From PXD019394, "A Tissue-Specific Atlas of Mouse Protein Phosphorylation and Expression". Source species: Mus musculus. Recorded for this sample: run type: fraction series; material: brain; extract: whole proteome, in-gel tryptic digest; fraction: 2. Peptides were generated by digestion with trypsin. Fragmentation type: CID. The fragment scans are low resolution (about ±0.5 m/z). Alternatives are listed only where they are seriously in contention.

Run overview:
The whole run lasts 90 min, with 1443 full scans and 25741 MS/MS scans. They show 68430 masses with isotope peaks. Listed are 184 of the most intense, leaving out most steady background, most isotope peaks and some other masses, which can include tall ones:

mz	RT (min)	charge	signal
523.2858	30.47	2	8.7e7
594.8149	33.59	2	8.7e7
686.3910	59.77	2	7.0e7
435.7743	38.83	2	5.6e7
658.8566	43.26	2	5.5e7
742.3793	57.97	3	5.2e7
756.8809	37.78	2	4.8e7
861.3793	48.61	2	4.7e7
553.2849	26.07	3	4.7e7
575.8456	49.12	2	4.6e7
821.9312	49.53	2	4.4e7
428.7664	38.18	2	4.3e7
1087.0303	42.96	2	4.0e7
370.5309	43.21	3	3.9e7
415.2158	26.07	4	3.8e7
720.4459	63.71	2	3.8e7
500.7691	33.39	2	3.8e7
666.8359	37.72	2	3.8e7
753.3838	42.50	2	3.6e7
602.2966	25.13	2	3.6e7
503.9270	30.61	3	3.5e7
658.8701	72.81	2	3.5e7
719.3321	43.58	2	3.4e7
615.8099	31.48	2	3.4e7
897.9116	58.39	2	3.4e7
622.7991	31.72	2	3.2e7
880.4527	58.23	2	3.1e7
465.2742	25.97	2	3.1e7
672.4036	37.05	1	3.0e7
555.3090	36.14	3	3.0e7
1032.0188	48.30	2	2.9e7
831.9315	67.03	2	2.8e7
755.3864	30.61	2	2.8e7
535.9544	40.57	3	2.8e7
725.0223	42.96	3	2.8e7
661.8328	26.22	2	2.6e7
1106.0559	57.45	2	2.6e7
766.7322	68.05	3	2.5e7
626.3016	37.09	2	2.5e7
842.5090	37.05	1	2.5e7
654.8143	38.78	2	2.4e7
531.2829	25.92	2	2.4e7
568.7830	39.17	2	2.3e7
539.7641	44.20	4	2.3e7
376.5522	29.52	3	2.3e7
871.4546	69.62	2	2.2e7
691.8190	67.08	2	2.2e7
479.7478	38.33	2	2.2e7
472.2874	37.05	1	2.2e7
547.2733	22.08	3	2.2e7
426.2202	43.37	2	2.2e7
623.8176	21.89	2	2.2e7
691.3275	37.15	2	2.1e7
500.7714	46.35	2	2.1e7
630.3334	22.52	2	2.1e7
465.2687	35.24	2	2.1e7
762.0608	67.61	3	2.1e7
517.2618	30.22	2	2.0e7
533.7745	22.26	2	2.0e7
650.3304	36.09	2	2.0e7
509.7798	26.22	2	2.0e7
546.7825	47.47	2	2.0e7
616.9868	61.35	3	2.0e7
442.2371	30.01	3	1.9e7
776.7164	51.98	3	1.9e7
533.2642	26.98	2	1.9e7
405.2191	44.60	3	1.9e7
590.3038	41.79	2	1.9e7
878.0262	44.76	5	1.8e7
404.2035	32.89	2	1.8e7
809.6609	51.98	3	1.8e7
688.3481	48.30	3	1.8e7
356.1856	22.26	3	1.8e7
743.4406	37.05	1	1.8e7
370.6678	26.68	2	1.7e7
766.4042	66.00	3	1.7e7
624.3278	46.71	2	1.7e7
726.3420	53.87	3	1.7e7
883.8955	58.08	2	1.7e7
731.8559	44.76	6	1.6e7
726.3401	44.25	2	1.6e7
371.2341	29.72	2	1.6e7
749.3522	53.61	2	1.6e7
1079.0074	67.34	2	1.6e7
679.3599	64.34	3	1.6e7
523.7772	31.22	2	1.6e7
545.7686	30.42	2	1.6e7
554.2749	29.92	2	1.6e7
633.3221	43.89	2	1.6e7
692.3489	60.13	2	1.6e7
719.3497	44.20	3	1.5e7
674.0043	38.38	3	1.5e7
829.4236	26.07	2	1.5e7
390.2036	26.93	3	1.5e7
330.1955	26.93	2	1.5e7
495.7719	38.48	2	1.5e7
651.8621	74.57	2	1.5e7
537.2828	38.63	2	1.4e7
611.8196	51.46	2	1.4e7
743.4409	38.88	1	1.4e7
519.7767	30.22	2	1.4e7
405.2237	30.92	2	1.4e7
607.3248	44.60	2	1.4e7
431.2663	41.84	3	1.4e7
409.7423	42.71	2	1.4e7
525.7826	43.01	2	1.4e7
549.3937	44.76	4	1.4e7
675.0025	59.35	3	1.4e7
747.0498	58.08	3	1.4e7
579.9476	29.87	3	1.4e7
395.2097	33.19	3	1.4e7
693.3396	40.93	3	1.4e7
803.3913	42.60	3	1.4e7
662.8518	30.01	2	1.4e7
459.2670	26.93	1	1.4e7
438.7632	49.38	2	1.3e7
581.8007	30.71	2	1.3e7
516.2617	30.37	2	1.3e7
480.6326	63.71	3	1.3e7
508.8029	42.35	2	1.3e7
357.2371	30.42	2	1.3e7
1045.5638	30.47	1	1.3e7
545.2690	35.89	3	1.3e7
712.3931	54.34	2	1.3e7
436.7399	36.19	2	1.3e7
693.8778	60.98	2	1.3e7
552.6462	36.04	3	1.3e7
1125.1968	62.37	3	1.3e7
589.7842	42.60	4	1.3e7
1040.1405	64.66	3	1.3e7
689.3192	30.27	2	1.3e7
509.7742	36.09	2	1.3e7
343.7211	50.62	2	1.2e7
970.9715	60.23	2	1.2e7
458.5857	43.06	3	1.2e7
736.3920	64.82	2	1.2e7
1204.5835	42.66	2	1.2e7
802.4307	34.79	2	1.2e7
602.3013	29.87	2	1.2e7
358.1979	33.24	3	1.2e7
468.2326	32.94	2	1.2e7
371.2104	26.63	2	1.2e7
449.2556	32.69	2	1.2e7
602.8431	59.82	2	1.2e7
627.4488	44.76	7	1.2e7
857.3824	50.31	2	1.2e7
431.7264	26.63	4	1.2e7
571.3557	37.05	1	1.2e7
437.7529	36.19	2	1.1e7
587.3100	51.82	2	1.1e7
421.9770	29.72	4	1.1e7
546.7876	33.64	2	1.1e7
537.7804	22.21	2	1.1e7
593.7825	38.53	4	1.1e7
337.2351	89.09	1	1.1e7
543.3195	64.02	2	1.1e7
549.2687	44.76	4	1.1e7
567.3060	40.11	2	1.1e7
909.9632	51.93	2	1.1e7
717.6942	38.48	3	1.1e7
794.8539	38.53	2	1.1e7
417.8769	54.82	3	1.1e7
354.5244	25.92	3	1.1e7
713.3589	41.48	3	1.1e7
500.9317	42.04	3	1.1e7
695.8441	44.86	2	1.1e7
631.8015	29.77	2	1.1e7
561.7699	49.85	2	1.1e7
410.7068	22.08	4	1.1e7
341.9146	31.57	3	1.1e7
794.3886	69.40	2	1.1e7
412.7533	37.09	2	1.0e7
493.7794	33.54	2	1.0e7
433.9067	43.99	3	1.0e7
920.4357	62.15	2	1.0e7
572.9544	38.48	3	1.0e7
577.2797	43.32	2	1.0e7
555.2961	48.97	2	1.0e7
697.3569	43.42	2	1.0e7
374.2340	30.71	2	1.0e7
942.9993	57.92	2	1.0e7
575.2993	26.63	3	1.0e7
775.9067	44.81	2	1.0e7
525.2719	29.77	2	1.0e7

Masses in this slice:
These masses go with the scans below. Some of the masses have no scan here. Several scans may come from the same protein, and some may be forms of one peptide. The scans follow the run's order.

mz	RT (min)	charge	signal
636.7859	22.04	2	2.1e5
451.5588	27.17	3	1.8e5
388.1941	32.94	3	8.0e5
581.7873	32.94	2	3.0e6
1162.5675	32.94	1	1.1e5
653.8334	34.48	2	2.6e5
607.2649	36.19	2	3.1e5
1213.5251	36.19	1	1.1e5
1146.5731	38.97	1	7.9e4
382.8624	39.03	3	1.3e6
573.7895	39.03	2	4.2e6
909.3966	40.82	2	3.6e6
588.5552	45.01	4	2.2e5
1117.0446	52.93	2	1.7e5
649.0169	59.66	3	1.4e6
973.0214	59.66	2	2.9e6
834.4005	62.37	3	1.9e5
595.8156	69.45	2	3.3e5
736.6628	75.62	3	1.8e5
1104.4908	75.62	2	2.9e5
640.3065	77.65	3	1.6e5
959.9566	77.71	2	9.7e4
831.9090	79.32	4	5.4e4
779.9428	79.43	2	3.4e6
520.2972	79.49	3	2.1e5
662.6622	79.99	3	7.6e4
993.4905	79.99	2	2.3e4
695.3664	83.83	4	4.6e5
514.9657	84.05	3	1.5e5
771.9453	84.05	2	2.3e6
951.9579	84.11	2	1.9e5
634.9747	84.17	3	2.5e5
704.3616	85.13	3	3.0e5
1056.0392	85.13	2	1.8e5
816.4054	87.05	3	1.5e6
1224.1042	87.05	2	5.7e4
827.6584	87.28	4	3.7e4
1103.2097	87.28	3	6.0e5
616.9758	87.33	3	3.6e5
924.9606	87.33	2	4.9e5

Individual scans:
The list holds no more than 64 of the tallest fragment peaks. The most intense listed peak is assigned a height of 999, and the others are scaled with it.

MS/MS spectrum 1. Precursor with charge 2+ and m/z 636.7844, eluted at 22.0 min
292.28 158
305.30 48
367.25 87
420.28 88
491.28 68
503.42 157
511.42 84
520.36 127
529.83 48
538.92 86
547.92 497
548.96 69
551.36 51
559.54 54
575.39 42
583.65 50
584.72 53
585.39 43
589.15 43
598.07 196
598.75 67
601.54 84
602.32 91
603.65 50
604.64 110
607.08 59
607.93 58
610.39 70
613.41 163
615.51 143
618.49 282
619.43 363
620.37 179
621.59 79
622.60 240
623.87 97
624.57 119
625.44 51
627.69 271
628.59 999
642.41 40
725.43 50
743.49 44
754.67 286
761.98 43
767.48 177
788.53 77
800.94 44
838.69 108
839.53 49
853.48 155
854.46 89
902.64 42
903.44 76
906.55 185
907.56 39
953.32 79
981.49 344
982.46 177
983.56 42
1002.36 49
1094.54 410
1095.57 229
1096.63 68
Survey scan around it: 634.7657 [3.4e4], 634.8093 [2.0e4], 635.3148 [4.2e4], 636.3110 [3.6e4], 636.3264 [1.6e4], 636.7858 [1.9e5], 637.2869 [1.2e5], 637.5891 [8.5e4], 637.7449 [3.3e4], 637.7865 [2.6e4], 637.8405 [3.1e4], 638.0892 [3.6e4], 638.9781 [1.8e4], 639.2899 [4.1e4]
Peptide call: HTQPSSSGAQLC[Carbamidomethyl]
Probability: 99%
Alternatives: -
From: Fatty acid synthase (Fasn, P19096)
Identified fragments: y(2) = 292.28 | b(3) = 367.25 | y(3) = 420.28 | y(4) = 491.28 | b(11)(2+) = 547.92 | b(5) = 551.36 | a(6) = 610.39 | precursor-H2O(2+) = 627.69 | b(7) = 725.43 | b(9) = 853.48 | b(9) M+1 = 854.46 | y(9) = 906.55 | y(9) M+1 = 907.56 | b(10) = 981.49 | b(10) M+1 = 982.46 | b(11) = 1094.54 | b(11) M+1 = 1095.57

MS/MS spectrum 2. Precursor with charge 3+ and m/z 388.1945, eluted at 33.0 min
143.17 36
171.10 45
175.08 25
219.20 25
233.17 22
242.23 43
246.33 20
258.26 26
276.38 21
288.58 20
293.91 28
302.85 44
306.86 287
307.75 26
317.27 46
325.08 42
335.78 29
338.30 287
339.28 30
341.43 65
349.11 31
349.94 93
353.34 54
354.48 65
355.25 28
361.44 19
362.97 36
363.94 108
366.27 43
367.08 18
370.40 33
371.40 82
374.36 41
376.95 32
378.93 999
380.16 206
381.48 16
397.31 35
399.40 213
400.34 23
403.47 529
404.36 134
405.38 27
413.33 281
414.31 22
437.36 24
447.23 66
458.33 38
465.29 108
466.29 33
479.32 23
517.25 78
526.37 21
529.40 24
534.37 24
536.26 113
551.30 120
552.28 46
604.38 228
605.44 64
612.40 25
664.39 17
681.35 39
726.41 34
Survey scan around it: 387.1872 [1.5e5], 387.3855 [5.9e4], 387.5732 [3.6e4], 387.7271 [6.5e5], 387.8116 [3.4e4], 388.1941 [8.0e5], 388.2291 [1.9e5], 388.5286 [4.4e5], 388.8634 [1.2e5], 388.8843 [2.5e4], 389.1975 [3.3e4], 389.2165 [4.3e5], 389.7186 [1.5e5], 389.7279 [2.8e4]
Peptide call: HDLVM[Oxidation]NVYR
Probability: 99%
Alternatives: -
From: Fatty acid synthase (Fasn, P19096)
Identified fragments: y(1) = 175.08 | b(5)(2+) = 306.86 | y(2) = 338.30 | y(5)(2+) = 349.94 | b(6)(2+) = 363.94 | b(3) = 366.27 | y(6)(2+) = 399.40 | b(7)(2+) = 413.33 | y(3) = 437.36 | b(4) = 465.29 | b(4) M+1 = 466.29 | y(4) = 551.30 | y(4) M+1 = 552.28 | b(5) = 612.40 | b(6) = 726.41

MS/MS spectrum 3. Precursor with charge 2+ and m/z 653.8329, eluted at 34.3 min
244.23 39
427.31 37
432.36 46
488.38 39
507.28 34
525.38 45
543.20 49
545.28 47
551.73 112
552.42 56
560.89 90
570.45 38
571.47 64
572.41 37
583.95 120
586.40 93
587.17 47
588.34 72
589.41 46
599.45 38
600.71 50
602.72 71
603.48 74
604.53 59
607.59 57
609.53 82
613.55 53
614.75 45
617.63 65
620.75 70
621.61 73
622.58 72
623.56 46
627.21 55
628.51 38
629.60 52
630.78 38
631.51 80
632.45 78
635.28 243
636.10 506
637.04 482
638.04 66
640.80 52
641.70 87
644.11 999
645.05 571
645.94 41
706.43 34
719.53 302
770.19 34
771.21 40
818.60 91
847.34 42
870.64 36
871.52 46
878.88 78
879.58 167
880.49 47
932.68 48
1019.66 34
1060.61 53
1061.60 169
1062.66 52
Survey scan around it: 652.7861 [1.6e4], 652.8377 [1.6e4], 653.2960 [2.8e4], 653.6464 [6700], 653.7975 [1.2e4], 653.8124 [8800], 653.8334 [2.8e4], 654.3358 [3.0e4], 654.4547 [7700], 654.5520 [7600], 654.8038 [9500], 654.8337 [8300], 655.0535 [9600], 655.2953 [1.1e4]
Peptide call: VSTSNVSSLEGAR
Probability: 99%
Alternatives: -
From: Fatty acid synthase (Fasn, P19096)
Identified fragments: y(4) = 432.36 | y(5) = 545.28 | y(11)(2+) = 560.89 | b(6)-H2O = 570.45 | b(6)-NH3 = 571.47 | b(6) = 588.34 | y(7) = 719.53 | y(8) = 818.60 | y(9) = 932.68 | y(10) = 1019.66 | b(11) = 1061.60 | b(11) M+1 = 1062.66

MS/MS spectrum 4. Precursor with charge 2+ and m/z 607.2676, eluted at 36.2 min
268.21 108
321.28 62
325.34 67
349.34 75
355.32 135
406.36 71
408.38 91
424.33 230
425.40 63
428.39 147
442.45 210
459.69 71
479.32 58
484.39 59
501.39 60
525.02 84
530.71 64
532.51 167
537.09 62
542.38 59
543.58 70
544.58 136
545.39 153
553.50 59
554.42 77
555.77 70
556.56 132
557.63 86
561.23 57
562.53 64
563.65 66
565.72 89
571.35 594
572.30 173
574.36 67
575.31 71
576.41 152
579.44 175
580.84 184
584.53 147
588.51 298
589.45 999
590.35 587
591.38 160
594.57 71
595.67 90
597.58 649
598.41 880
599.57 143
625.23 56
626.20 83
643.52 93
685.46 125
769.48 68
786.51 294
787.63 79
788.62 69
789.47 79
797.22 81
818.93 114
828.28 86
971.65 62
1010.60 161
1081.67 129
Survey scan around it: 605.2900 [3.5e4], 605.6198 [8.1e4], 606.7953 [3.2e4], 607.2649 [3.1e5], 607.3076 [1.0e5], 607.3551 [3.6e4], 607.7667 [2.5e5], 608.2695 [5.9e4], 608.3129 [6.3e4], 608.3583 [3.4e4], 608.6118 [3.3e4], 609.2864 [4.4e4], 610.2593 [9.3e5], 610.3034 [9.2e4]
Peptide call: GNAGQTNYGFAN
Probability: 99%
Alternatives: -
From: Fatty acid synthase (Fasn, P19096)
Identified fragments: y(4) = 408.38 | b(5) = 428.39 | a(6) = 501.39 | y(5)-NH3 = 554.42 | y(5) = 571.35 | y(5) M+1 = 572.30 | precursor-H2O(2+) = 598.41 | b(7) = 643.52 | y(6) = 685.46 | y(7)-NH3 = 769.48 | y(7) = 786.51 | y(7) M+1 = 787.63 | b(8)-NH3 = 789.47 | y(9) = 971.65 | b(10) = 1010.60 | b(11) = 1081.67

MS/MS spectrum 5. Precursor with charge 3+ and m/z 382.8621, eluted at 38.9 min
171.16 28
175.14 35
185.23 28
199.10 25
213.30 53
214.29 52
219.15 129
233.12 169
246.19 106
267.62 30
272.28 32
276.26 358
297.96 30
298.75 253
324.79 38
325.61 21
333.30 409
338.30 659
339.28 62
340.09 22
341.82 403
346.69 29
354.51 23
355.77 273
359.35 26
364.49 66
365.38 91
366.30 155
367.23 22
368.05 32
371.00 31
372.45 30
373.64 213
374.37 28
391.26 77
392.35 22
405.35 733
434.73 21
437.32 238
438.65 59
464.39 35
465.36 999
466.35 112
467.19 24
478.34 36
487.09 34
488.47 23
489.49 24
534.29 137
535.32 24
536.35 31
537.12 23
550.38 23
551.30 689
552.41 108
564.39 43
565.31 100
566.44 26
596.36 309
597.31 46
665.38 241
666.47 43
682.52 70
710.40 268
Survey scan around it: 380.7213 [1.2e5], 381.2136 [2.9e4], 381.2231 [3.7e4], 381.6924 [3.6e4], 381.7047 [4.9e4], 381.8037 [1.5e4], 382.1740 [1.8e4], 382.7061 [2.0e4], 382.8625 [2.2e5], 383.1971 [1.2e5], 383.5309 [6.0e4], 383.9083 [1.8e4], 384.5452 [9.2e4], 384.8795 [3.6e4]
Relative to scan 2, the neutral mass is about 16.00 Da lighter. Recurring here: that scan's b(3), b(4), y(1), y(2), y(3) and y(4). Moved by the same mass, divided by the ion's charge: that scan's b(5) to 596.36, b(5)(2+) to 298.75, b(6) to 710.40, b(6)(2+) to 355.77, b(7)(2+) to 405.35.
Peptide call: HDLVMNVYR
Probability: 99%
Alternatives: -
From: Fatty acid synthase (Fasn, P19096)
Identified fragments: y(1) = 175.14 | y(3)(2+) = 219.15 | b(4)(2+) = 233.12 | y(4)(2+) = 276.26 | b(5)(2+) = 298.75 | y(2) = 338.30 | y(5)(2+) = 341.82 | b(6)(2+) = 355.77 | b(3) = 366.30 | b(3) M+1 = 367.23 | y(6)(2+) = 391.26 | b(7)(2+) = 405.35 | y(3) = 437.32 | b(4) = 465.36 | b(4) M+1 = 466.35 | y(4) = 551.30 | y(4) M+1 = 552.41 | b(5) = 596.36 | b(5) M+1 = 597.31 | y(5)-NH3 = 665.38 | y(5)-NH3 M+1 = 666.47 | b(6) = 710.40

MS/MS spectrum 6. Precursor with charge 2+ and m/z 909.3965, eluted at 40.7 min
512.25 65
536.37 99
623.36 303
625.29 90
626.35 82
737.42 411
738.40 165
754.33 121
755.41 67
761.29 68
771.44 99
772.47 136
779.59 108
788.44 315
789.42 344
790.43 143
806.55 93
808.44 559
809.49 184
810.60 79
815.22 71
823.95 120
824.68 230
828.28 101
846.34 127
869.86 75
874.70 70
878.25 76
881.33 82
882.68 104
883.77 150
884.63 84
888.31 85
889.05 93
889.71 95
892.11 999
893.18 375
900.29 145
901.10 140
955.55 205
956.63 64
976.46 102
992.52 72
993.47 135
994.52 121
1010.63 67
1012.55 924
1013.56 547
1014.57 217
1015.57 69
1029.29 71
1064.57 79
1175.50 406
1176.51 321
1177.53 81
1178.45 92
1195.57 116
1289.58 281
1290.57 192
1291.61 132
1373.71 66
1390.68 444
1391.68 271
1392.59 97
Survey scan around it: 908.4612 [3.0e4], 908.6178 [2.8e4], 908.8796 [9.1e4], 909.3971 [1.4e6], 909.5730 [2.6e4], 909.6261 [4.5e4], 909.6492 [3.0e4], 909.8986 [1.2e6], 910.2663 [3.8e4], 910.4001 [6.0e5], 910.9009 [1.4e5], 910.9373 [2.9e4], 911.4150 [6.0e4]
Against scan 4, this peptide measures about 604.26 Da heavier. Recurring here: that scan's b(10). Shifted by that mass: that scan's y(4) to 1012.55 (y(9) here), y(5) to 1175.50 (y(10) here), y(6) to 1289.58 (y(11) here), y(7) to 1390.68 (y(12) here).
Peptide call: GNAGQTNYGFANSTMER
Probability: 99%
Alternatives: -
From: Fatty acid synthase (Fasn, P19096)
Identified fragments: b(6)-NH3 = 512.25 | y(4) = 536.37 | y(5) = 623.36 | b(7)-H2O = 625.29 | y(6) = 737.42 | y(6) M+1 = 738.40 | y(14)(2+) or b(8)-H2O = 788.44 | b(8)-NH3 = 789.42 | b(8) = 806.55 | y(7) = 808.44 | y(7) M+1 = 809.49 | y(15)(2+) = 823.95 | b(9)-NH3 = 846.34 | y(8) = 955.55 | y(8) M+1 = 956.63 | b(10)-H2O = 992.52 | b(10)-NH3 = 993.47 | b(10) = 1010.63 | y(9) = 1012.55 | y(9) M+1 = 1013.56 | b(11)-NH3 = 1064.57 | y(10) = 1175.50 | y(10) M+1 = 1176.51 | b(12) = 1195.57 | y(11) = 1289.58 | y(11) M+1 = 1290.57 | y(12)-NH3 = 1373.71 | y(12) = 1390.68 | y(12) M+1 = 1391.68

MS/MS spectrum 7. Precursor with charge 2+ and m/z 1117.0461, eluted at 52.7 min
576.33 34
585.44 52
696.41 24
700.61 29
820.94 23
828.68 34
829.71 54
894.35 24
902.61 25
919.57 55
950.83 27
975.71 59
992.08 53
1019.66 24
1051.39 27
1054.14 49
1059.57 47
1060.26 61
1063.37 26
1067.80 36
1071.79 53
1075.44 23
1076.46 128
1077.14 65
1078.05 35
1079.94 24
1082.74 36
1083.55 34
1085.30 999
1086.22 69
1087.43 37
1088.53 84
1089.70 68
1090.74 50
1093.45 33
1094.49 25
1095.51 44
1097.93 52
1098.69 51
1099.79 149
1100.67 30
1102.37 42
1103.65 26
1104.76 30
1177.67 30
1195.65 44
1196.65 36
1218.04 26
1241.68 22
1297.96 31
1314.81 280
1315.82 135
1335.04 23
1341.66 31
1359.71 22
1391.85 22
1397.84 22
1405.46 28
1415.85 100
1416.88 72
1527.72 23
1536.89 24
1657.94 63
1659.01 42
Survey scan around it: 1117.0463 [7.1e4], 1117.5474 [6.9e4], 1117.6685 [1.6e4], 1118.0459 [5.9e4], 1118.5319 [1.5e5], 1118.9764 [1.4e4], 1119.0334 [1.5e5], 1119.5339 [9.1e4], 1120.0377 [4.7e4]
Peptide call: DAM[Oxidation]LENQTPELFQDVNKPK
Probability: 99%
Alternatives: -
From: Fatty acid synthase (Fasn, P19096)
Identified fragments: b(5) = 576.33 | y(5) = 585.44 | y(6) = 700.61 | y(7) = 828.68 | b(8) = 919.57 | y(8) = 975.71 | y(18)(2+) = 1059.57 | y(9) = 1088.53 | y(9) M+1 = 1089.70 | b(11)-NH3 = 1241.68 | y(11) = 1314.81 | y(11) M+1 = 1315.82 | y(12)-H2O = 1397.84 | y(12) = 1415.85 | y(12) M+1 = 1416.88 | y(14) = 1657.94 | y(14) M+1 = 1659.01

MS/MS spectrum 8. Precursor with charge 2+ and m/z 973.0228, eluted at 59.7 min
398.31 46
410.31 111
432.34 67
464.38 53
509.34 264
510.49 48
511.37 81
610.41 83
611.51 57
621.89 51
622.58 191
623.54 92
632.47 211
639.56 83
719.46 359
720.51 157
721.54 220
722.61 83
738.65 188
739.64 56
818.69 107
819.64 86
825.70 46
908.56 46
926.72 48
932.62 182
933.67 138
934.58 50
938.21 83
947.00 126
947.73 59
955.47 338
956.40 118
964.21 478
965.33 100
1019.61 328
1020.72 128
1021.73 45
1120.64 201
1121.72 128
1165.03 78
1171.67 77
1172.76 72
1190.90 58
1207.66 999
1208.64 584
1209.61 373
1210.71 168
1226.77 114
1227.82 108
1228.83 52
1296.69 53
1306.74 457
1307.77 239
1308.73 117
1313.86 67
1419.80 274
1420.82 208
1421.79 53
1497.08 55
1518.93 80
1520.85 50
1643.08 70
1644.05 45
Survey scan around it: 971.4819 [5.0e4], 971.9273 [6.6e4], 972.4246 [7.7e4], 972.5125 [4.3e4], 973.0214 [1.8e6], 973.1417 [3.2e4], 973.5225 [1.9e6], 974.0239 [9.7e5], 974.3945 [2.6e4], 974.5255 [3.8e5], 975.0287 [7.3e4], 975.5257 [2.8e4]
Relative to scan 3, this peptide measures about 638.38 Da heavier. Recurring here: scan 3's y(4), y(7), y(8), y(9) and y(10). Moved by the same mass: scan 3's b(6) to 1226.77 (b(12) here).
Peptide call: QGIQVLVSTSNVSSLEGAR
Probability: 99%
Alternatives: -
From: Fatty acid synthase (Fasn, P19096)
Identified fragments: b(4)-NH3 = 410.31 | y(4) = 432.34 | b(5)-NH3 = 509.34 | b(6)-NH3 = 622.58 | b(6)-NH3 M+1 = 623.54 | y(6) = 632.47 | b(6) = 639.56 | y(7) = 719.46 | b(7)-NH3 = 721.54 | b(7)-NH3 M+1 = 722.61 | b(7) = 738.65 | b(7) M+1 = 739.64 | y(8) = 818.69 | b(8) = 825.70 | b(9)-H2O = 908.56 | b(9) = 926.72 | y(9) = 932.62 | y(9) M+1 = 933.67 | precursor-H2O(2+) = 964.21 | y(10) = 1019.61 | y(10) M+1 = 1020.72 | y(11) = 1120.64 | y(11) M+1 = 1121.72 | y(12) = 1207.66 | y(12) M+1 = 1208.64 | b(12) = 1226.77 | b(12) M+1 = 1227.82 | b(13)-NH3 = 1296.69 | y(13) = 1306.74 | y(13) M+1 = 1307.77 | b(13) = 1313.86 | y(14) = 1419.80 | y(14) M+1 = 1420.82 | y(15) = 1518.93 | b(16) = 1643.08 | b(16) M+1 = 1644.05

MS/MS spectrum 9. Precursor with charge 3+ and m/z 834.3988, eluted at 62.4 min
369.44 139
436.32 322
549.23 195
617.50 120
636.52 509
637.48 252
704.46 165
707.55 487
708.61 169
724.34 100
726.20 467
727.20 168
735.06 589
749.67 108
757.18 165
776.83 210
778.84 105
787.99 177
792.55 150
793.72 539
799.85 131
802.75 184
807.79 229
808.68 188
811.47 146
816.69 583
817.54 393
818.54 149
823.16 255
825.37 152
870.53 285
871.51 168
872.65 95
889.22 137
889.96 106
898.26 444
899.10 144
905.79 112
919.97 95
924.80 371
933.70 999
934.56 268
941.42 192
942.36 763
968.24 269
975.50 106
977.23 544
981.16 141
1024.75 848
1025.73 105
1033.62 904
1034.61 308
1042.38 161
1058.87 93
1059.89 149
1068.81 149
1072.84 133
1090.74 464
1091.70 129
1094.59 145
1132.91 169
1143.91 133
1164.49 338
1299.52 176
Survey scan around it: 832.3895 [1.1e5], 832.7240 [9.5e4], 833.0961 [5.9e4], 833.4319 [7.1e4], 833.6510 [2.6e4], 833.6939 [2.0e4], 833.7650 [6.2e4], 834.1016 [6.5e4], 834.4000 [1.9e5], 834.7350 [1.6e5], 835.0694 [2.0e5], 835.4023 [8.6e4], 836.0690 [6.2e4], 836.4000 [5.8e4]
Peptide call: HTQPSSSGAQLC[Propionamide]TVYYASLNFR
Probability: 85%
Alternatives: -
From: Fatty acid synthase (Fasn, P19096)
Identified fragments: y(3) = 436.32 | y(10)(2+) = 617.50 | y(5) = 636.52 | y(5) M+1 = 637.48 | y(11)(2+) = 704.46 | y(6) = 707.55 | y(6) M+1 = 708.61 | b(14)(2+) = 735.06 | b(15)(2+) = 816.69 | y(7) = 870.53 | y(7) M+1 = 871.51 | y(15)(2+) or b(16)-H2O(2+) = 889.22 | b(16)(2+) = 898.26 | b(17)(2+) = 933.70 | b(18)(2+) = 977.23 | b(19)-H2O(2+) = 1024.75 | y(8) = 1033.62 | y(8) M+1 = 1034.61 | b(20)(2+) = 1090.74 | b(11) = 1094.59 | b(21)(2+) = 1164.49

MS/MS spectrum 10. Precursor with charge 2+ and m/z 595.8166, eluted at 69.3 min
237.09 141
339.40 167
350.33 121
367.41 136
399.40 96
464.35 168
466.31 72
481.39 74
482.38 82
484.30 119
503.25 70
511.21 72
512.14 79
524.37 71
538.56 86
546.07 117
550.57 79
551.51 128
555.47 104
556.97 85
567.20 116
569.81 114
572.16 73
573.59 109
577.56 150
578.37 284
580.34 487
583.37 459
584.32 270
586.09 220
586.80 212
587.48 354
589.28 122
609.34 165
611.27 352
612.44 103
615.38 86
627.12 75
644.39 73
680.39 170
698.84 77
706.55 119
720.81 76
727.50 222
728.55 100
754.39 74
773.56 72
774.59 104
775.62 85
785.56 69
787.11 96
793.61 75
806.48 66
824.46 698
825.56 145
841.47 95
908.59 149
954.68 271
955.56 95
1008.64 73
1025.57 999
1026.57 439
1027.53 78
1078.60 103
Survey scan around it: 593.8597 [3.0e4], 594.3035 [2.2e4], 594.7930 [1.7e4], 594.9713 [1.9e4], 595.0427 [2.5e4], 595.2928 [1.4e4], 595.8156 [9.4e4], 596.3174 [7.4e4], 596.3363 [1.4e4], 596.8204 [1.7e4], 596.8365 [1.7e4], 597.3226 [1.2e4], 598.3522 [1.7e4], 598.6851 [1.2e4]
Peptide call: LGPVGGVFNLAM[Oxidation]
Probability: 99%
Alternatives: -
From: Fatty acid synthase (Fasn, P19096)
Identified fragments: y(2) = 237.09 | a(4) = 339.40 | y(3) = 350.33 | b(4) = 367.41 | y(4) = 464.35 | b(6) = 481.39 | b(7) = 580.34 | precursor-H2O(2+) = 586.80 | y(5) = 611.27 | y(5) M+1 = 612.44 | b(8) = 727.50 | b(8) M+1 = 728.55 | y(8)-H2O = 806.48 | y(8) = 824.46 | y(8) M+1 = 825.56 | b(9) = 841.47 | b(10) = 954.68 | b(10) M+1 = 955.56 | b(11)-NH3 = 1008.64 | b(11) = 1025.57 | b(11) M+1 = 1026.57

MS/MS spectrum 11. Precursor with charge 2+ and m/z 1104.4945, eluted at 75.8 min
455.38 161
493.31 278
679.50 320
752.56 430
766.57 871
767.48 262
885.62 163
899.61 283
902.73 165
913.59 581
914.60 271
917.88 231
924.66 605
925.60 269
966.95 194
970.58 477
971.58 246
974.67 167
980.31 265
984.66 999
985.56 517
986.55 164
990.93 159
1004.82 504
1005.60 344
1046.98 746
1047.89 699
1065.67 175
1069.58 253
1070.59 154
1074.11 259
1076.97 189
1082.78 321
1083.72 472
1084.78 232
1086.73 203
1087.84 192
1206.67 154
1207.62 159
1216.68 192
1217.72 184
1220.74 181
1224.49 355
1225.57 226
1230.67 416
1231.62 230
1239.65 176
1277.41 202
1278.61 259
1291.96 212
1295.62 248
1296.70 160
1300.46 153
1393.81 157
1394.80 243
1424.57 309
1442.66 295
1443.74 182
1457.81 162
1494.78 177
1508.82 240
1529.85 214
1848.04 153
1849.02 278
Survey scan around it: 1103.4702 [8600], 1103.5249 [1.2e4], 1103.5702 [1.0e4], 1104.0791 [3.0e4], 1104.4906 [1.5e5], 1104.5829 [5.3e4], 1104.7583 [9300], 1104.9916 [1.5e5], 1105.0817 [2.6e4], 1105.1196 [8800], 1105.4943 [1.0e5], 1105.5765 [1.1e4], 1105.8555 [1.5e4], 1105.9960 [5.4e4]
Peptide call: EAC[Carbamidomethyl]PELDYFVAFSSVSC[Carbamidomethyl]GR[Methyl]
Probability: 85%
Alternatives: -
From: Fatty acid synthase (Fasn, P19096)
Identified fragments: y(4) = 493.31 | y(6) = 679.50 | y(7) = 766.57 | y(7) M+1 = 767.48 | y(8) = 913.59 | y(8) M+1 = 914.60 | y(16)(2+) = 924.66 | y(9) = 984.66 | y(9) M+1 = 985.56 | y(17)(2+) = 1004.82 | y(10)-H2O = 1065.67 | y(10) = 1083.72 | y(10) M+1 = 1084.78 | b(10)-H2O = 1206.67 | b(10) = 1224.49 | b(10) M+1 = 1225.57 | y(11) = 1230.67 | y(11) M+1 = 1231.62 | b(11) = 1295.62 | b(11) M+1 = 1296.70 | y(12) = 1393.81 | b(12) = 1442.66 | b(12) M+1 = 1443.74 | y(13) = 1508.82 | b(13) = 1529.85 | y(16) = 1848.04

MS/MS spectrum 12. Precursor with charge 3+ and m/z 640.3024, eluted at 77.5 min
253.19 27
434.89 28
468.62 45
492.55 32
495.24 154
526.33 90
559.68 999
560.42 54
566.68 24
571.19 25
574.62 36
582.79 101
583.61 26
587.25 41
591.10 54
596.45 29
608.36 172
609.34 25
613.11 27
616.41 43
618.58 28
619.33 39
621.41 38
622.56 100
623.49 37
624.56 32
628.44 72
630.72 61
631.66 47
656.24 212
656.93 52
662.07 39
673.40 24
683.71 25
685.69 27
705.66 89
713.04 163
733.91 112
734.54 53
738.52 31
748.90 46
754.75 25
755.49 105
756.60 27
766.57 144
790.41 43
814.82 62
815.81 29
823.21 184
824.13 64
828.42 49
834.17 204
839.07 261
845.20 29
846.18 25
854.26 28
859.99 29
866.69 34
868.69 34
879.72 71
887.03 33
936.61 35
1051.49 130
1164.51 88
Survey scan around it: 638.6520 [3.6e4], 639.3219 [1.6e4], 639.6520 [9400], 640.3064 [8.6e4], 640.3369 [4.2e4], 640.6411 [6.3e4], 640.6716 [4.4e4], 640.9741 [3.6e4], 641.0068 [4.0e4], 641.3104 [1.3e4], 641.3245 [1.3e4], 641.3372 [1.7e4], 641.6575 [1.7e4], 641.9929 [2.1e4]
Peptide call: ISSC[Carbamidomethyl]M[Oxidation]EVLDLFLNQPH
Probability: 99%
Alternatives: -
From: Fatty acid synthase (Fasn, P19096)
Identified fragments: y(2) = 253.19 | y(4) = 495.24 | b(9)(2+) = 526.33 | b(10)(2+) = 582.79 | y(5) = 608.36 | y(5) M+1 = 609.34 | b(11)(2+) = 656.24 | b(12)(2+) = 713.04 | y(6) = 755.49 | y(6) M+1 = 756.60 | b(7) = 823.21 | b(7) M+1 = 824.13 | b(14)(2+) = 834.17 | y(14)(2+) = 859.99 | b(9) = 1051.49 | b(10) = 1164.51

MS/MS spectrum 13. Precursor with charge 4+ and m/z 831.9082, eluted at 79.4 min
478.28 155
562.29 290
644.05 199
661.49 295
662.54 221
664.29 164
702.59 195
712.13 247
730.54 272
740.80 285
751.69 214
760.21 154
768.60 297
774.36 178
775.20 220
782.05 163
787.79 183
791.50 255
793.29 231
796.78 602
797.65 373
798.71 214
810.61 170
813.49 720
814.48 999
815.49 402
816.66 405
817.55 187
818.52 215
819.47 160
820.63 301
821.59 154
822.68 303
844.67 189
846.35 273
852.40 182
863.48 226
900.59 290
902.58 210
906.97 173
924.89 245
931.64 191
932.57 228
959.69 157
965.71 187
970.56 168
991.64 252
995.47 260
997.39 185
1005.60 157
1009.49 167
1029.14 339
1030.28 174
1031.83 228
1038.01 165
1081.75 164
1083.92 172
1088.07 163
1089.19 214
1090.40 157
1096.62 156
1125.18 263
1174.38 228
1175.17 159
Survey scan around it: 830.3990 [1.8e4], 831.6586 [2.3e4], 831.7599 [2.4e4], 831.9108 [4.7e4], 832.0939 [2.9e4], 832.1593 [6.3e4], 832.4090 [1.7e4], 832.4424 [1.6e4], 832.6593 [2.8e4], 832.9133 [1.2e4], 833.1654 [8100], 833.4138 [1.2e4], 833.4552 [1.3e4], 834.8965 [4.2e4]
Peptide call: unassigned

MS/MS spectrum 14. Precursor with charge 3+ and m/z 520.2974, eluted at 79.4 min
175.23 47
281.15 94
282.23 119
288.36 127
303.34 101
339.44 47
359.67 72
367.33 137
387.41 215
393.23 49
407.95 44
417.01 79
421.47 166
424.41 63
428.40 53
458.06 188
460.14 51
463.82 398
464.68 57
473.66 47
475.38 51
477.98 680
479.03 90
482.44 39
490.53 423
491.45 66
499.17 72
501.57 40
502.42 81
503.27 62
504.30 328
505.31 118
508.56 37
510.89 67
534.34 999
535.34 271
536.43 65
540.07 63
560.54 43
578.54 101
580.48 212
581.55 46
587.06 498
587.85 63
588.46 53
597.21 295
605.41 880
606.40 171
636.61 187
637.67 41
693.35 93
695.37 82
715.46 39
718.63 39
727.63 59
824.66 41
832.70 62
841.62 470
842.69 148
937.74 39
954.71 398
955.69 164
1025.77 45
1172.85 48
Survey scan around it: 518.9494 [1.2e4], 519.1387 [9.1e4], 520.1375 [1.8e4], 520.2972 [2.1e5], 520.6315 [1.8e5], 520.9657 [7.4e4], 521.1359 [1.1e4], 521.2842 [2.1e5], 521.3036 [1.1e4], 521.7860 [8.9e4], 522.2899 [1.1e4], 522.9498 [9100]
Against scan 10, this peptide measures about 368.25 Da heavier. The peaks in common include that scan's b(4), b(7), b(8), b(9), b(10) and b(11). Moved by the same mass: that scan's y(2) to 605.41 (y(5) here), y(3) to 718.63 (y(6) here), y(4) to 832.70 (y(7) here).
Peptide call: LGPVGGVFNLAM[Oxidation]VLR
Probability: 99%
Alternatives: -
From: Fatty acid synthase (Fasn, P19096)
Identified fragments: y(1) = 175.23 | y(2) = 288.36 | y(5)(2+) = 303.34 | b(4) = 367.33 | y(3) = 387.41 | y(7)(2+) = 417.01 | b(9)(2+) = 421.47 | b(5) = 424.41 | b(10)(2+) = 477.98 | y(8)(2+) = 490.53 | b(11)-H2O(2+) = 504.30 | y(4) = 534.34 | y(4) M+1 = 535.34 | y(9)(2+) = 540.07 | b(7) = 580.48 | b(7) M+1 = 581.55 | b(12)(2+) = 587.06 | y(11)(2+) = 597.21 | y(5) = 605.41 | y(5) M+1 = 606.40 | b(13)(2+) = 636.61 | b(14)(2+) = 693.35 | y(13)(2+) = 695.37 | y(6) = 718.63 | b(8) = 727.63 | y(7) = 832.70 | b(9) = 841.62 | b(9) M+1 = 842.69 | b(10) = 954.71 | b(10) M+1 = 955.69 | b(11) = 1025.77 | b(12) = 1172.85

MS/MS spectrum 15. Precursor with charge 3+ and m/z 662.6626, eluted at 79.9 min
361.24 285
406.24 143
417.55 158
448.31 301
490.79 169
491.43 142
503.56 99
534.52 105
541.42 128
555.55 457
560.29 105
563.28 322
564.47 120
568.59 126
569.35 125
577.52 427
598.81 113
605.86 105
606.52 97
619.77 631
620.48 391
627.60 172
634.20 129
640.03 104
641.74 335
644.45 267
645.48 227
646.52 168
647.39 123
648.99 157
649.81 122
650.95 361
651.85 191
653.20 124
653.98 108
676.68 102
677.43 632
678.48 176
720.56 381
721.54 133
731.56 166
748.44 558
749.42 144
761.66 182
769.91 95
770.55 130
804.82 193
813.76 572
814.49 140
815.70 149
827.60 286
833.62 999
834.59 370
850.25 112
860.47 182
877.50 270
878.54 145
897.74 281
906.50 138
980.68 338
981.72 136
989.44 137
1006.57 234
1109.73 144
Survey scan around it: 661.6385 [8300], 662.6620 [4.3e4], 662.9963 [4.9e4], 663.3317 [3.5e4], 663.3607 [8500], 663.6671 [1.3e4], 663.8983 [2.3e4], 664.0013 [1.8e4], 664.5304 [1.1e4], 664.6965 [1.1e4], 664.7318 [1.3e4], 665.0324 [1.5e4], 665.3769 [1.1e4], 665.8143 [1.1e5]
Peptide call: HGILLDALFEEANDSWR
Probability: 99%
Alternatives: -
From: Fatty acid synthase (Fasn, P19096)
Identified fragments: y(2) = 361.24 | b(8)(2+) = 417.55 | y(3) = 448.31 | b(5) = 534.52 | b(10)(2+) = 555.55 | y(4) = 563.28 | y(4) M+1 = 564.47 | y(9)(2+) = 577.52 | b(11)(2+) = 619.77 | y(10)(2+) = 634.20 | y(5) = 677.43 | y(5) M+1 = 678.48 | b(7) = 720.56 | b(7) M+1 = 721.54 | y(6) = 748.44 | y(6) M+1 = 749.42 | b(14)(2+) = 769.91 | b(15)(2+) = 813.76 | b(8) = 833.62 | b(8) M+1 = 834.59 | y(7)-NH3 = 860.47 | y(7) = 877.50 | y(7) M+1 = 878.54 | b(16)-H2O(2+) = 897.74 | b(16)(2+) = 906.50 | b(9) = 980.68 | b(9) M+1 = 981.72 | y(8) = 1006.57 | b(10) = 1109.73

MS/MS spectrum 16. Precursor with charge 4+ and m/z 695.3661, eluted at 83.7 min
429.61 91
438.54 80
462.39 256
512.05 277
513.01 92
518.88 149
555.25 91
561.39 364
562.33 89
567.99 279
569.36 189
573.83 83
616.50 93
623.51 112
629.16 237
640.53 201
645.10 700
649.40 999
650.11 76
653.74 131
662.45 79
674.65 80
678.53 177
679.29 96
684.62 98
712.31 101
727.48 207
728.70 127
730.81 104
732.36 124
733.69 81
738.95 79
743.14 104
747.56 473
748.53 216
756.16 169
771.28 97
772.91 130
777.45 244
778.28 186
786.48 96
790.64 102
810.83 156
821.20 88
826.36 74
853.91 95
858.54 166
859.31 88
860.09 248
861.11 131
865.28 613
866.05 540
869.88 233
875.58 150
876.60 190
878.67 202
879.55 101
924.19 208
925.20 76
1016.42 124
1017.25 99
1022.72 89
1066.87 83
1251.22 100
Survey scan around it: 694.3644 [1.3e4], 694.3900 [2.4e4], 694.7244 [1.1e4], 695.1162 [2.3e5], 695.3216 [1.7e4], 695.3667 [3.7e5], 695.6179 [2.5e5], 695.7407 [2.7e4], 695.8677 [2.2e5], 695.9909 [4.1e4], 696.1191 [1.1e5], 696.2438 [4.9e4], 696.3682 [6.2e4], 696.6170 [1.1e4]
Peptide call: AIPQEKPIFLSVEDTSFQWVDSLK isolated at M+1
Probability: 90%
Alternatives: -
From: Fatty acid synthase (Fasn, P19096)
Identified fragments: y(7)(2+) = 438.54 | y(4) = 462.39 | y(8)(2+) = 512.05 | y(5) = 561.39 | y(5) M+1 = 562.33 | b(6)-H2O = 649.40 | b(12)(2+) = 662.45 | y(6) = 747.56 | y(6) M+1 = 748.53 | y(13)(2+) = 777.45 | y(14)(2+) = 821.20 | y(7)-NH3 = 858.54 | y(22)(3+) = 865.28 | y(7) = 875.58 | b(16)(2+) = 878.67 | b(18)(2+) = 1016.42 | y(8) = 1022.72

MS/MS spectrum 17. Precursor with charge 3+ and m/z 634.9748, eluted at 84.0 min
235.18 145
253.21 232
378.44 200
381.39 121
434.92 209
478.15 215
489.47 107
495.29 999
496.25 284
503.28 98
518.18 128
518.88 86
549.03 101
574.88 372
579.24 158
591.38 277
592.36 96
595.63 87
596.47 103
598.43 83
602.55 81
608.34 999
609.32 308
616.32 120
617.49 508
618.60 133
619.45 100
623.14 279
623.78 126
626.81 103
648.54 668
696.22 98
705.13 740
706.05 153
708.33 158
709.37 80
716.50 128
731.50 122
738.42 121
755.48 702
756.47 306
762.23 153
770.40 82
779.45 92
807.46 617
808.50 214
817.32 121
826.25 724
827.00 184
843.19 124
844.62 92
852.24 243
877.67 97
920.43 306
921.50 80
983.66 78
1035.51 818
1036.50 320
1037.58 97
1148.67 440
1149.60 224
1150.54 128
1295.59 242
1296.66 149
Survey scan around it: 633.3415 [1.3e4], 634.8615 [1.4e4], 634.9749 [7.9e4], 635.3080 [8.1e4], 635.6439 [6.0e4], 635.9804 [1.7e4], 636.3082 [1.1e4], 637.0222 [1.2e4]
Compared with scan 12, the neutral mass is about 15.98 Da lighter. The peaks in common include scan 12's y(2), y(4), y(5) and y(6). Moved by the same mass, divided by the ion's charge: that scan's b(7) to 807.46, b(9) to 1035.51, b(9)(2+) to 518.18, b(10) to 1148.67, b(10)(2+) to 574.88.
Peptide call: ISSC[Carbamidomethyl]MEVLDLFLNQPH
Probability: 99%
Alternatives: -
From: Fatty acid synthase (Fasn, P19096)
Identified fragments: y(2)-H2O = 235.18 | y(2) = 253.21 | y(6)(2+) = 378.44 | y(3) = 381.39 | y(7)(2+) = 434.92 | y(4) = 495.29 | y(4) M+1 = 496.25 | b(9)(2+) = 518.18 | y(9)(2+) = 549.03 | b(10)(2+) = 574.88 | b(5) = 579.24 | y(5)-NH3 = 591.38 | y(5)-NH3 M+1 = 592.36 | y(10)(2+) = 598.43 | y(5) = 608.34 | y(5) M+1 = 609.32 | b(11)(2+) = 648.54 | b(12)(2+) = 705.13 | b(6) = 708.33 | b(6) M+1 = 709.37 | y(6)-NH3 = 738.42 | y(6) = 755.48 | y(6) M+1 = 756.47 | b(13)(2+) = 762.23 | b(7) = 807.46 | b(14)(2+) = 826.25 | y(14)(2+) = 852.24 | b(8) = 920.43 | b(8) M+1 = 921.50 | y(8) = 983.66 | b(9) = 1035.51 | b(9) M+1 = 1036.50 | b(10) = 1148.67 | b(10) M+1 = 1149.60 | b(11) = 1295.59 | b(11) M+1 = 1296.66

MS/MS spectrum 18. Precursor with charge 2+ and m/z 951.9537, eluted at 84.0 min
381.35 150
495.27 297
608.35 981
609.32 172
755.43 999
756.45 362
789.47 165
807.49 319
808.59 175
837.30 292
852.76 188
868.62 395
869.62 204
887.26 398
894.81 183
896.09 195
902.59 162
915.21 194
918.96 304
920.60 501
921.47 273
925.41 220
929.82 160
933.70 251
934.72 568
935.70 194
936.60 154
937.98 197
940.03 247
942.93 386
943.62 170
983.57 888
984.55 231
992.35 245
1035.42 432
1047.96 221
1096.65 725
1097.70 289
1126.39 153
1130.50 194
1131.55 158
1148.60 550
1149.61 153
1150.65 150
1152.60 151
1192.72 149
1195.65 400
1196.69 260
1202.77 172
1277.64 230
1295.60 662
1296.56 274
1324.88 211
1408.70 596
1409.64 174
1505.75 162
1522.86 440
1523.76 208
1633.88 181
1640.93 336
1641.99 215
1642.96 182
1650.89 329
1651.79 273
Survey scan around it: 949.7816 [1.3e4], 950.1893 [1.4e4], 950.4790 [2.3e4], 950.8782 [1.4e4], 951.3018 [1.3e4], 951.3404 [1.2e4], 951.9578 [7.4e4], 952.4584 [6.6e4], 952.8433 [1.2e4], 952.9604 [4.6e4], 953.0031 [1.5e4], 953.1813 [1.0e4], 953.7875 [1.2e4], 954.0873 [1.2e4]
The same neutral mass as scan 17, at another charge and at about the same time. Shared peaks include that scan's b(9), b(10), b(11), y(3), y(4), y(5), y(6) and y(8).
Peptide call: ISSC[Carbamidomethyl]MEVLDLFLNQPH
Probability: 99%
Alternatives: -
From: Fatty acid synthase (Fasn, P19096)
Identified fragments: y(3) = 381.35 | y(4) = 495.27 | y(5) = 608.35 | y(5) M+1 = 609.32 | y(6) = 755.43 | y(6) M+1 = 756.45 | b(7)-H2O = 789.47 | b(7) = 807.49 | b(7) M+1 = 808.59 | y(7) = 868.62 | y(7) M+1 = 869.62 | b(8)-H2O = 902.59 | b(8) = 920.60 | b(8) M+1 = 921.47 | precursor-H2O(2+) = 942.93 | y(8) = 983.57 | y(8) M+1 = 984.55 | b(9) = 1035.42 | y(9) = 1096.65 | y(9) M+1 = 1097.70 | b(10)-H2O = 1130.50 | b(10)-H2O M+1 = 1131.55 | b(10) = 1148.60 | b(10) M+1 = 1149.61 | y(10) = 1195.65 | y(10) M+1 = 1196.69 | b(11)-H2O = 1277.64 | b(11) = 1295.60 | b(11) M+1 = 1296.56 | y(11) = 1324.88 | b(12) = 1408.70 | b(12) M+1 = 1409.64 | b(13)-NH3 = 1505.75 | b(13) = 1522.86 | b(13) M+1 = 1523.76 | b(14)-NH3 = 1633.88 | b(14) = 1650.89 | b(14) M+1 = 1651.79

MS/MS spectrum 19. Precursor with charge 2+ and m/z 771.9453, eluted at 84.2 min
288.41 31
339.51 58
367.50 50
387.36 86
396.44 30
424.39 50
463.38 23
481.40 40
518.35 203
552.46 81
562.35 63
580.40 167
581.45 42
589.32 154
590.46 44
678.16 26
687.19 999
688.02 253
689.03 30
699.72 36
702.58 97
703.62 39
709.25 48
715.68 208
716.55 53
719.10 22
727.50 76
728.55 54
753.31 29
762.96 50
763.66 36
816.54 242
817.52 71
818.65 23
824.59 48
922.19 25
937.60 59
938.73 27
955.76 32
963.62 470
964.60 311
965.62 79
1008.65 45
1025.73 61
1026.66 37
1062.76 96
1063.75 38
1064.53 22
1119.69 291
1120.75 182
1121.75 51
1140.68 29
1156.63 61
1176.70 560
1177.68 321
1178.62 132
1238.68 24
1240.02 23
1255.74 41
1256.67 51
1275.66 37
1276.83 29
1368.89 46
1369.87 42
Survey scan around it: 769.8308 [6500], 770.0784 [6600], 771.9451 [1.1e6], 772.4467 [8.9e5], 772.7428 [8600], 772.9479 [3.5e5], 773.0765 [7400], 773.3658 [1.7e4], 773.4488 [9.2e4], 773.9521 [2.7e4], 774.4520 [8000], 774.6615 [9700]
Compared with scan 14, the neutral mass is about 15.99 Da lighter. The peaks in common include scan 14's b(5), b(7), b(8), b(11), y(2) and y(3). Shifted by that mass: scan 14's b(12) to 1156.63, y(4) to 518.35, y(5) to 589.32, y(6) to 702.58, y(7) to 816.54.
Peptide call: LGPVGGVFNLAMVLR
Probability: 99%
Alternatives: -
From: Fatty acid synthase (Fasn, P19096)
Identified fragments: y(2) = 288.41 | y(3) = 387.36 | b(5) = 424.39 | b(6)-H2O = 463.38 | b(6) = 481.40 | y(4) = 518.35 | a(7) = 552.46 | b(7)-H2O = 562.35 | b(7) = 580.40 | b(7) M+1 = 581.45 | y(5) = 589.32 | y(5) M+1 = 590.46 | y(13)(2+) = 687.19 | y(6) = 702.58 | y(6) M+1 = 703.62 | y(14)(2+) = 715.68 | b(8) = 727.50 | precursor-H2O(2+) = 762.96 | y(7) = 816.54 | y(7) M+1 = 817.52 | b(9)-NH3 = 824.59 | b(10)-NH3 = 937.60 | b(10)-NH3 M+1 = 938.73 | y(8) = 963.62 | y(8) M+1 = 964.60 | b(11)-NH3 = 1008.65 | b(11) = 1025.73 | b(11) M+1 = 1026.66 | y(9) = 1062.76 | y(9) M+1 = 1063.75 | y(10) = 1119.69 | y(10) M+1 = 1120.75 | b(12) = 1156.63 | y(11) = 1176.70 | y(11) M+1 = 1177.68 | b(13)-NH3 = 1238.68 | b(13) = 1255.74 | b(14) = 1368.89 | b(14) M+1 = 1369.87

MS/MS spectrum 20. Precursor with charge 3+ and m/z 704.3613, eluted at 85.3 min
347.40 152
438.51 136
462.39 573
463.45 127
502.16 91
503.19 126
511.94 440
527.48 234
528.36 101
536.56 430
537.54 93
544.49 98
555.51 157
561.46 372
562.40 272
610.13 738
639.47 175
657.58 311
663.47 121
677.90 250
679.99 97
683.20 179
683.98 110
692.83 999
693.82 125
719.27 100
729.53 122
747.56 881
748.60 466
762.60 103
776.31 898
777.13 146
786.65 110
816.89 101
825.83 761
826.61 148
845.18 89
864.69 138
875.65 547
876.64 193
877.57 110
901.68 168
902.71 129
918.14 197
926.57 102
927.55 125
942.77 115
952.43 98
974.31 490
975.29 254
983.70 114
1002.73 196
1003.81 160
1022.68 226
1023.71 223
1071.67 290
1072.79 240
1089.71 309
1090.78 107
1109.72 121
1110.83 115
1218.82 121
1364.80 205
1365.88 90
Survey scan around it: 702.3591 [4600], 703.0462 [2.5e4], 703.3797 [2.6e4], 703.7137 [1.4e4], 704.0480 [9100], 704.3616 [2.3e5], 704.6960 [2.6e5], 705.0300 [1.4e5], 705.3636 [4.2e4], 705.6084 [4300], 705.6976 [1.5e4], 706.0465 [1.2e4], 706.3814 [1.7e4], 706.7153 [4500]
Peptide call: PIFLSVEDTSFQWVDSLK
Probability: 99%
Alternatives: -
From: Fatty acid synthase (Fasn, P19096)
Identified fragments: y(3) = 347.40 | y(7)(2+) = 438.51 | y(4) = 462.39 | y(4) M+1 = 463.45 | b(9)(2+) = 502.16 | y(8)(2+) = 511.94 | b(10)-H2O(2+) = 536.56 | y(9)(2+) = 555.51 | y(5) = 561.46 | b(11)-H2O(2+) = 610.13 | b(6)-H2O = 639.47 | b(6) = 657.58 | y(11)(2+) = 663.47 | b(12)(2+) = 683.20 | y(6)-H2O = 729.53 | y(6) = 747.56 | y(6) M+1 = 748.60 | b(13)(2+) = 776.31 | b(7) = 786.65 | b(14)(2+) = 825.83 | y(7) = 875.65 | y(7) M+1 = 876.64 | b(8) = 901.68 | b(16)(2+) = 926.57 | b(17)-H2O(2+) = 974.31 | b(9) = 1002.73 | y(8) = 1022.68 | b(10)-H2O = 1071.67 | b(10)-H2O M+1 = 1072.79 | b(10) = 1089.71 | b(10) M+1 = 1090.78 | y(9) = 1109.72 | b(12) = 1364.80 | b(12) M+1 = 1365.88

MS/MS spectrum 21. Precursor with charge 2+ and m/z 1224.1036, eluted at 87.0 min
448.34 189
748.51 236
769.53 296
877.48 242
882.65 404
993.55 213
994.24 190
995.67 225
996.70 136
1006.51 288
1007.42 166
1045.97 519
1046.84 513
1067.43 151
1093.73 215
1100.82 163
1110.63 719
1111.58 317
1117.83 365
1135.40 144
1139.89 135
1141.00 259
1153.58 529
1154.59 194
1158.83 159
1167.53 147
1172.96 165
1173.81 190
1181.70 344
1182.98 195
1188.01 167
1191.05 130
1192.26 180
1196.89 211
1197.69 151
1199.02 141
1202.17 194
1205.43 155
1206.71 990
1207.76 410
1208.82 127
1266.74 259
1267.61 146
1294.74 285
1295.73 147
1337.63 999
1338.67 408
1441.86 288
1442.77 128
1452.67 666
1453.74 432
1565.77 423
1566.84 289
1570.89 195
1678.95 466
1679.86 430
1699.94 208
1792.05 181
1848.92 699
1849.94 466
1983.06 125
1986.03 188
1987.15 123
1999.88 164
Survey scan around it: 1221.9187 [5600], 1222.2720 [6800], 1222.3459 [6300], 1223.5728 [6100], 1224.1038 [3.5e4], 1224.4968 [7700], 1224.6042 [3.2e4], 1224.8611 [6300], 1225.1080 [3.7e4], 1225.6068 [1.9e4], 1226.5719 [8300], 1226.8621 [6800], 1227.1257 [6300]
Relative to scan 15, this peptide measures about 461.23 Da heavier. Shared peaks include that scan's y(3), y(6), y(7) and y(8). Shifted by that mass: scan 15's b(5) to 995.67 (b(9) here), b(7) to 1181.70 (b(11) here), b(8) to 1294.74 (b(12) here), b(9) to 1441.86 (b(13) here), b(10) to 1570.89 (b(14) here).
Peptide call: NVTFHGILLDALFEEANDSWR
Probability: 99%
Alternatives: -
From: Fatty acid synthase (Fasn, P19096)
Identified fragments: y(3) = 448.34 | y(6) = 748.51 | b(7) = 769.53 | y(7) = 877.48 | b(8) = 882.65 | y(17)(2+) = 993.55 | b(9) = 995.67 | b(9) M+1 = 996.70 | y(8) = 1006.51 | y(8) M+1 = 1007.42 | y(18)(2+) = 1067.43 | b(10)-NH3 = 1093.73 | b(10) = 1110.63 | b(10) M+1 = 1111.58 | y(19)(2+) = 1117.83 | y(9) = 1153.58 | y(9) M+1 = 1154.59 | b(11) = 1181.70 | y(10) = 1266.74 | y(10) M+1 = 1267.61 | b(12) = 1294.74 | b(12) M+1 = 1295.73 | y(11) = 1337.63 | y(11) M+1 = 1338.67 | b(13) = 1441.86 | b(13) M+1 = 1442.77 | y(12) = 1452.67 | y(12) M+1 = 1453.74 | y(13) = 1565.77 | y(13) M+1 = 1566.84 | b(14) = 1570.89 | y(14) = 1678.95 | y(14) M+1 = 1679.86 | b(15) = 1699.94 | y(15) = 1792.05 | y(16) = 1848.92 | y(16) M+1 = 1849.94 | b(18)-NH3 = 1983.06 | y(17) = 1986.03 | y(17) M+1 = 1987.15

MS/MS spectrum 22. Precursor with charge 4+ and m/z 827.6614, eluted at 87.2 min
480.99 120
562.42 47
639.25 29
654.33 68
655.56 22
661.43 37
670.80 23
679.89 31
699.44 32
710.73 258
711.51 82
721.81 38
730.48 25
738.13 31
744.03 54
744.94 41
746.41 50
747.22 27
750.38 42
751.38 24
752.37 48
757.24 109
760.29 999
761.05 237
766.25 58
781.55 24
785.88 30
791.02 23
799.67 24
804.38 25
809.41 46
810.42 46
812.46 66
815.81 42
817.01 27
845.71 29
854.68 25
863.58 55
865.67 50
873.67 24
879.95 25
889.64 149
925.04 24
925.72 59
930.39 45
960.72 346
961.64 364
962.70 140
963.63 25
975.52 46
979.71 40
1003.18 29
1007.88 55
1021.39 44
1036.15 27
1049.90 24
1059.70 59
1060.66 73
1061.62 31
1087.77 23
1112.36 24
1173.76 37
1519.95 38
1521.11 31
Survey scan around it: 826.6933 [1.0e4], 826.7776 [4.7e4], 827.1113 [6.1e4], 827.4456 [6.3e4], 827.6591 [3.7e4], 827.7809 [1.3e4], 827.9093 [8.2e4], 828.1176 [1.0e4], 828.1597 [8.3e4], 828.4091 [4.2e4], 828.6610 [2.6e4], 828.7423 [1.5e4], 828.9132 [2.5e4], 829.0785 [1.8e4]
Peptide call: STLATSSSQPVWLTAMDC[Carbamidomethyl]PTSGVVGLVNC[Carbamidomethyl]LR
Probability: 90%
Alternatives: -
From: Fatty acid synthase (Fasn, P19096)
Identified fragments: b(10)(2+) = 480.99 | y(4) = 562.42 | y(5) = 661.43 | b(15)-H2O(2+) = 757.24 | b(9) = 863.58 | y(16)(2+) = 889.64 | y(17)(2+) = 925.04 | b(10) = 960.72 | b(11) = 1059.70 | y(11) = 1173.76

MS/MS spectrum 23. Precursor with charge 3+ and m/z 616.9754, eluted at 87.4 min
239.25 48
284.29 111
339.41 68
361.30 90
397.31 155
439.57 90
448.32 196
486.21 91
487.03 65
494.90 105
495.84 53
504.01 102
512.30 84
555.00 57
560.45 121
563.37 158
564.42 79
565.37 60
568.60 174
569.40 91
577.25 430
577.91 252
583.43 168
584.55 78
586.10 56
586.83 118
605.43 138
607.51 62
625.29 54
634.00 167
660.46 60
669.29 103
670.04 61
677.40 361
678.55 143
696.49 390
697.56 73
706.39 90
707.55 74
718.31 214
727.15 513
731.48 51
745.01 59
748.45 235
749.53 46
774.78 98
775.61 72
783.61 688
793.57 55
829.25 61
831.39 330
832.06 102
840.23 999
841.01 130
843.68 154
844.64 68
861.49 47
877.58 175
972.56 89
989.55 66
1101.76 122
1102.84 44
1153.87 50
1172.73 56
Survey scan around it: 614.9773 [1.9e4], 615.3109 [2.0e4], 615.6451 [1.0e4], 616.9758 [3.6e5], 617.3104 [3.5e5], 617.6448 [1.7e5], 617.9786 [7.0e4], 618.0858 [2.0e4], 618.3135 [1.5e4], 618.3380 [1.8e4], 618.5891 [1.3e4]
Relative to scan 15, this peptide measures about 137.06 Da lighter. Shared peaks include scan 15's y(2), y(3), y(4), y(5), y(6), y(7), y(9)(2+) and y(10)(2+). Moved by the same mass: that scan's b(5) to 397.31 (b(4) here), b(7) to 583.43 (b(6) here), b(8) to 696.49 (b(7) here), b(9) to 843.68 (b(8) here), b(10) to 972.56 (b(9) here).
Peptide call: GILLDALFEEANDSWR
Probability: 99%
Alternatives: -
From: Fatty acid synthase (Fasn, P19096)
Identified fragments: b(3) = 284.29 | y(5)(2+) = 339.41 | y(2) = 361.30 | b(4) = 397.31 | y(7)(2+) = 439.57 | y(3) = 448.32 | y(8)-H2O(2+) = 494.90 | y(8)(2+) = 504.01 | b(5) = 512.30 | y(4) = 563.37 | y(4) M+1 = 564.42 | y(9)(2+) = 577.25 | b(6) = 583.43 | b(6) M+1 = 584.55 | b(11)(2+) = 586.83 | y(10)(2+) = 634.00 | y(11)(2+) = 669.29 | y(5) = 677.40 | b(7) = 696.49 | b(7) M+1 = 697.56 | y(12)(2+) = 727.15 | y(6)-NH3 = 731.48 | b(14)(2+) = 745.01 | y(6) = 748.45 | y(6) M+1 = 749.53 | y(13)(2+) = 783.61 | y(14)(2+) = 840.23 | b(8) = 843.68 | b(8) M+1 = 844.64 | y(7) = 877.58 | b(9) = 972.56 | y(8)-NH3 = 989.55 | b(10) = 1101.76 | b(10) M+1 = 1102.84 | b(11) = 1172.73

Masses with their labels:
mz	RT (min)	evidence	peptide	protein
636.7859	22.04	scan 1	HTQPSSSGAQLC[Carbamidomethyl]	Fasn
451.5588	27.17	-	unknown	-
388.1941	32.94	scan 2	HDLVM[Oxidation]NVYR	Fasn
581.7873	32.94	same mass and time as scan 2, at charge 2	HDLVM[Oxidation]NVYR	Fasn
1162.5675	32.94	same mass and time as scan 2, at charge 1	HDLVM[Oxidation]NVYR	Fasn
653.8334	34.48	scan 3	VSTSNVSSLEGAR	Fasn
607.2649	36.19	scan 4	GNAGQTNYGFAN	Fasn
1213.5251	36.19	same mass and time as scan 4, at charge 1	GNAGQTNYGFAN	Fasn
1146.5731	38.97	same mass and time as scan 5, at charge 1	HDLVMNVYR	Fasn
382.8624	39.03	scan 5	HDLVMNVYR	Fasn
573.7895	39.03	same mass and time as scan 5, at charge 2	HDLVMNVYR	Fasn
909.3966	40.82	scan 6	GNAGQTNYGFANSTMER	Fasn
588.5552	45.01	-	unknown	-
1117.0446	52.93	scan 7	DAM[Oxidation]LENQTPELFQDVNKPK	Fasn
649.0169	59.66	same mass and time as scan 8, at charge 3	QGIQVLVSTSNVSSLEGAR	Fasn
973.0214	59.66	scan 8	QGIQVLVSTSNVSSLEGAR	Fasn
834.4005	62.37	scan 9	HTQPSSSGAQLC[Propionamide]TVYYASLNFR	Fasn
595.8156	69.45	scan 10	LGPVGGVFNLAM[Oxidation]	Fasn
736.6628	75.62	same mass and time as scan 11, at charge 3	EAC[Carbamidomethyl]PELDYFVAFSSVSC[Carbamidomethyl]GR[Methyl]	Fasn
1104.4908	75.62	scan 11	EAC[Carbamidomethyl]PELDYFVAFSSVSC[Carbamidomethyl]GR[Methyl]	Fasn
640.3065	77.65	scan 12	ISSC[Carbamidomethyl]M[Oxidation]EVLDLFLNQPH	Fasn
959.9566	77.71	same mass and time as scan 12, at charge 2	ISSC[Carbamidomethyl]M[Oxidation]EVLDLFLNQPH	Fasn
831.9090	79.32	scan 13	unknown	-
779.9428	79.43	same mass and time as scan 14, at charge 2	LGPVGGVFNLAM[Oxidation]VLR	Fasn
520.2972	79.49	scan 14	LGPVGGVFNLAM[Oxidation]VLR	Fasn
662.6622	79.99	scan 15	HGILLDALFEEANDSWR	Fasn
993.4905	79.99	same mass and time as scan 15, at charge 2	HGILLDALFEEANDSWR	Fasn
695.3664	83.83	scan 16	AIPQEKPIFLSVEDTSFQWVDSLK isolated at M+1	Fasn
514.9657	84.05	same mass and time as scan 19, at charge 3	LGPVGGVFNLAMVLR	Fasn
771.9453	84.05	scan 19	LGPVGGVFNLAMVLR	Fasn
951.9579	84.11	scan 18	ISSC[Carbamidomethyl]MEVLDLFLNQPH	Fasn
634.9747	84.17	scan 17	ISSC[Carbamidomethyl]MEVLDLFLNQPH	Fasn
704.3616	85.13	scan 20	PIFLSVEDTSFQWVDSLK	Fasn
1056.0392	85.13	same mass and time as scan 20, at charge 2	PIFLSVEDTSFQWVDSLK	Fasn
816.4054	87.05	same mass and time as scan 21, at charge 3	NVTFHGILLDALFEEANDSWR	Fasn
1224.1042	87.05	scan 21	NVTFHGILLDALFEEANDSWR	Fasn
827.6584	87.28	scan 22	STLATSSSQPVWLTAMDC[Carbamidomethyl]PTSGVVGLVNC[Carbamidomethyl]LR	Fasn
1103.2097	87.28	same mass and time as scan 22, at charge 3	STLATSSSQPVWLTAMDC[Carbamidomethyl]PTSGVVGLVNC[Carbamidomethyl]LR	Fasn
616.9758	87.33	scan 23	GILLDALFEEANDSWR	Fasn
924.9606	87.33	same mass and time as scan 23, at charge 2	GILLDALFEEANDSWR	Fasn

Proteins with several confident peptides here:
- Scans 1, 2, 3, 4, 5, 6, 7, 8, 9, 10, 11, 12, 14, 15, 16, 17, 18, 19, 20, 21, 22 and 23: 18 peptides of Fatty acid synthase (Fasn, P19096). These scans cover residues 1400-1454, 1492-1500, 1546-1567, 1781-1801, 1928-1946, 1955-1988, 2001-2036 and 2081-2096 of its 2504 residues.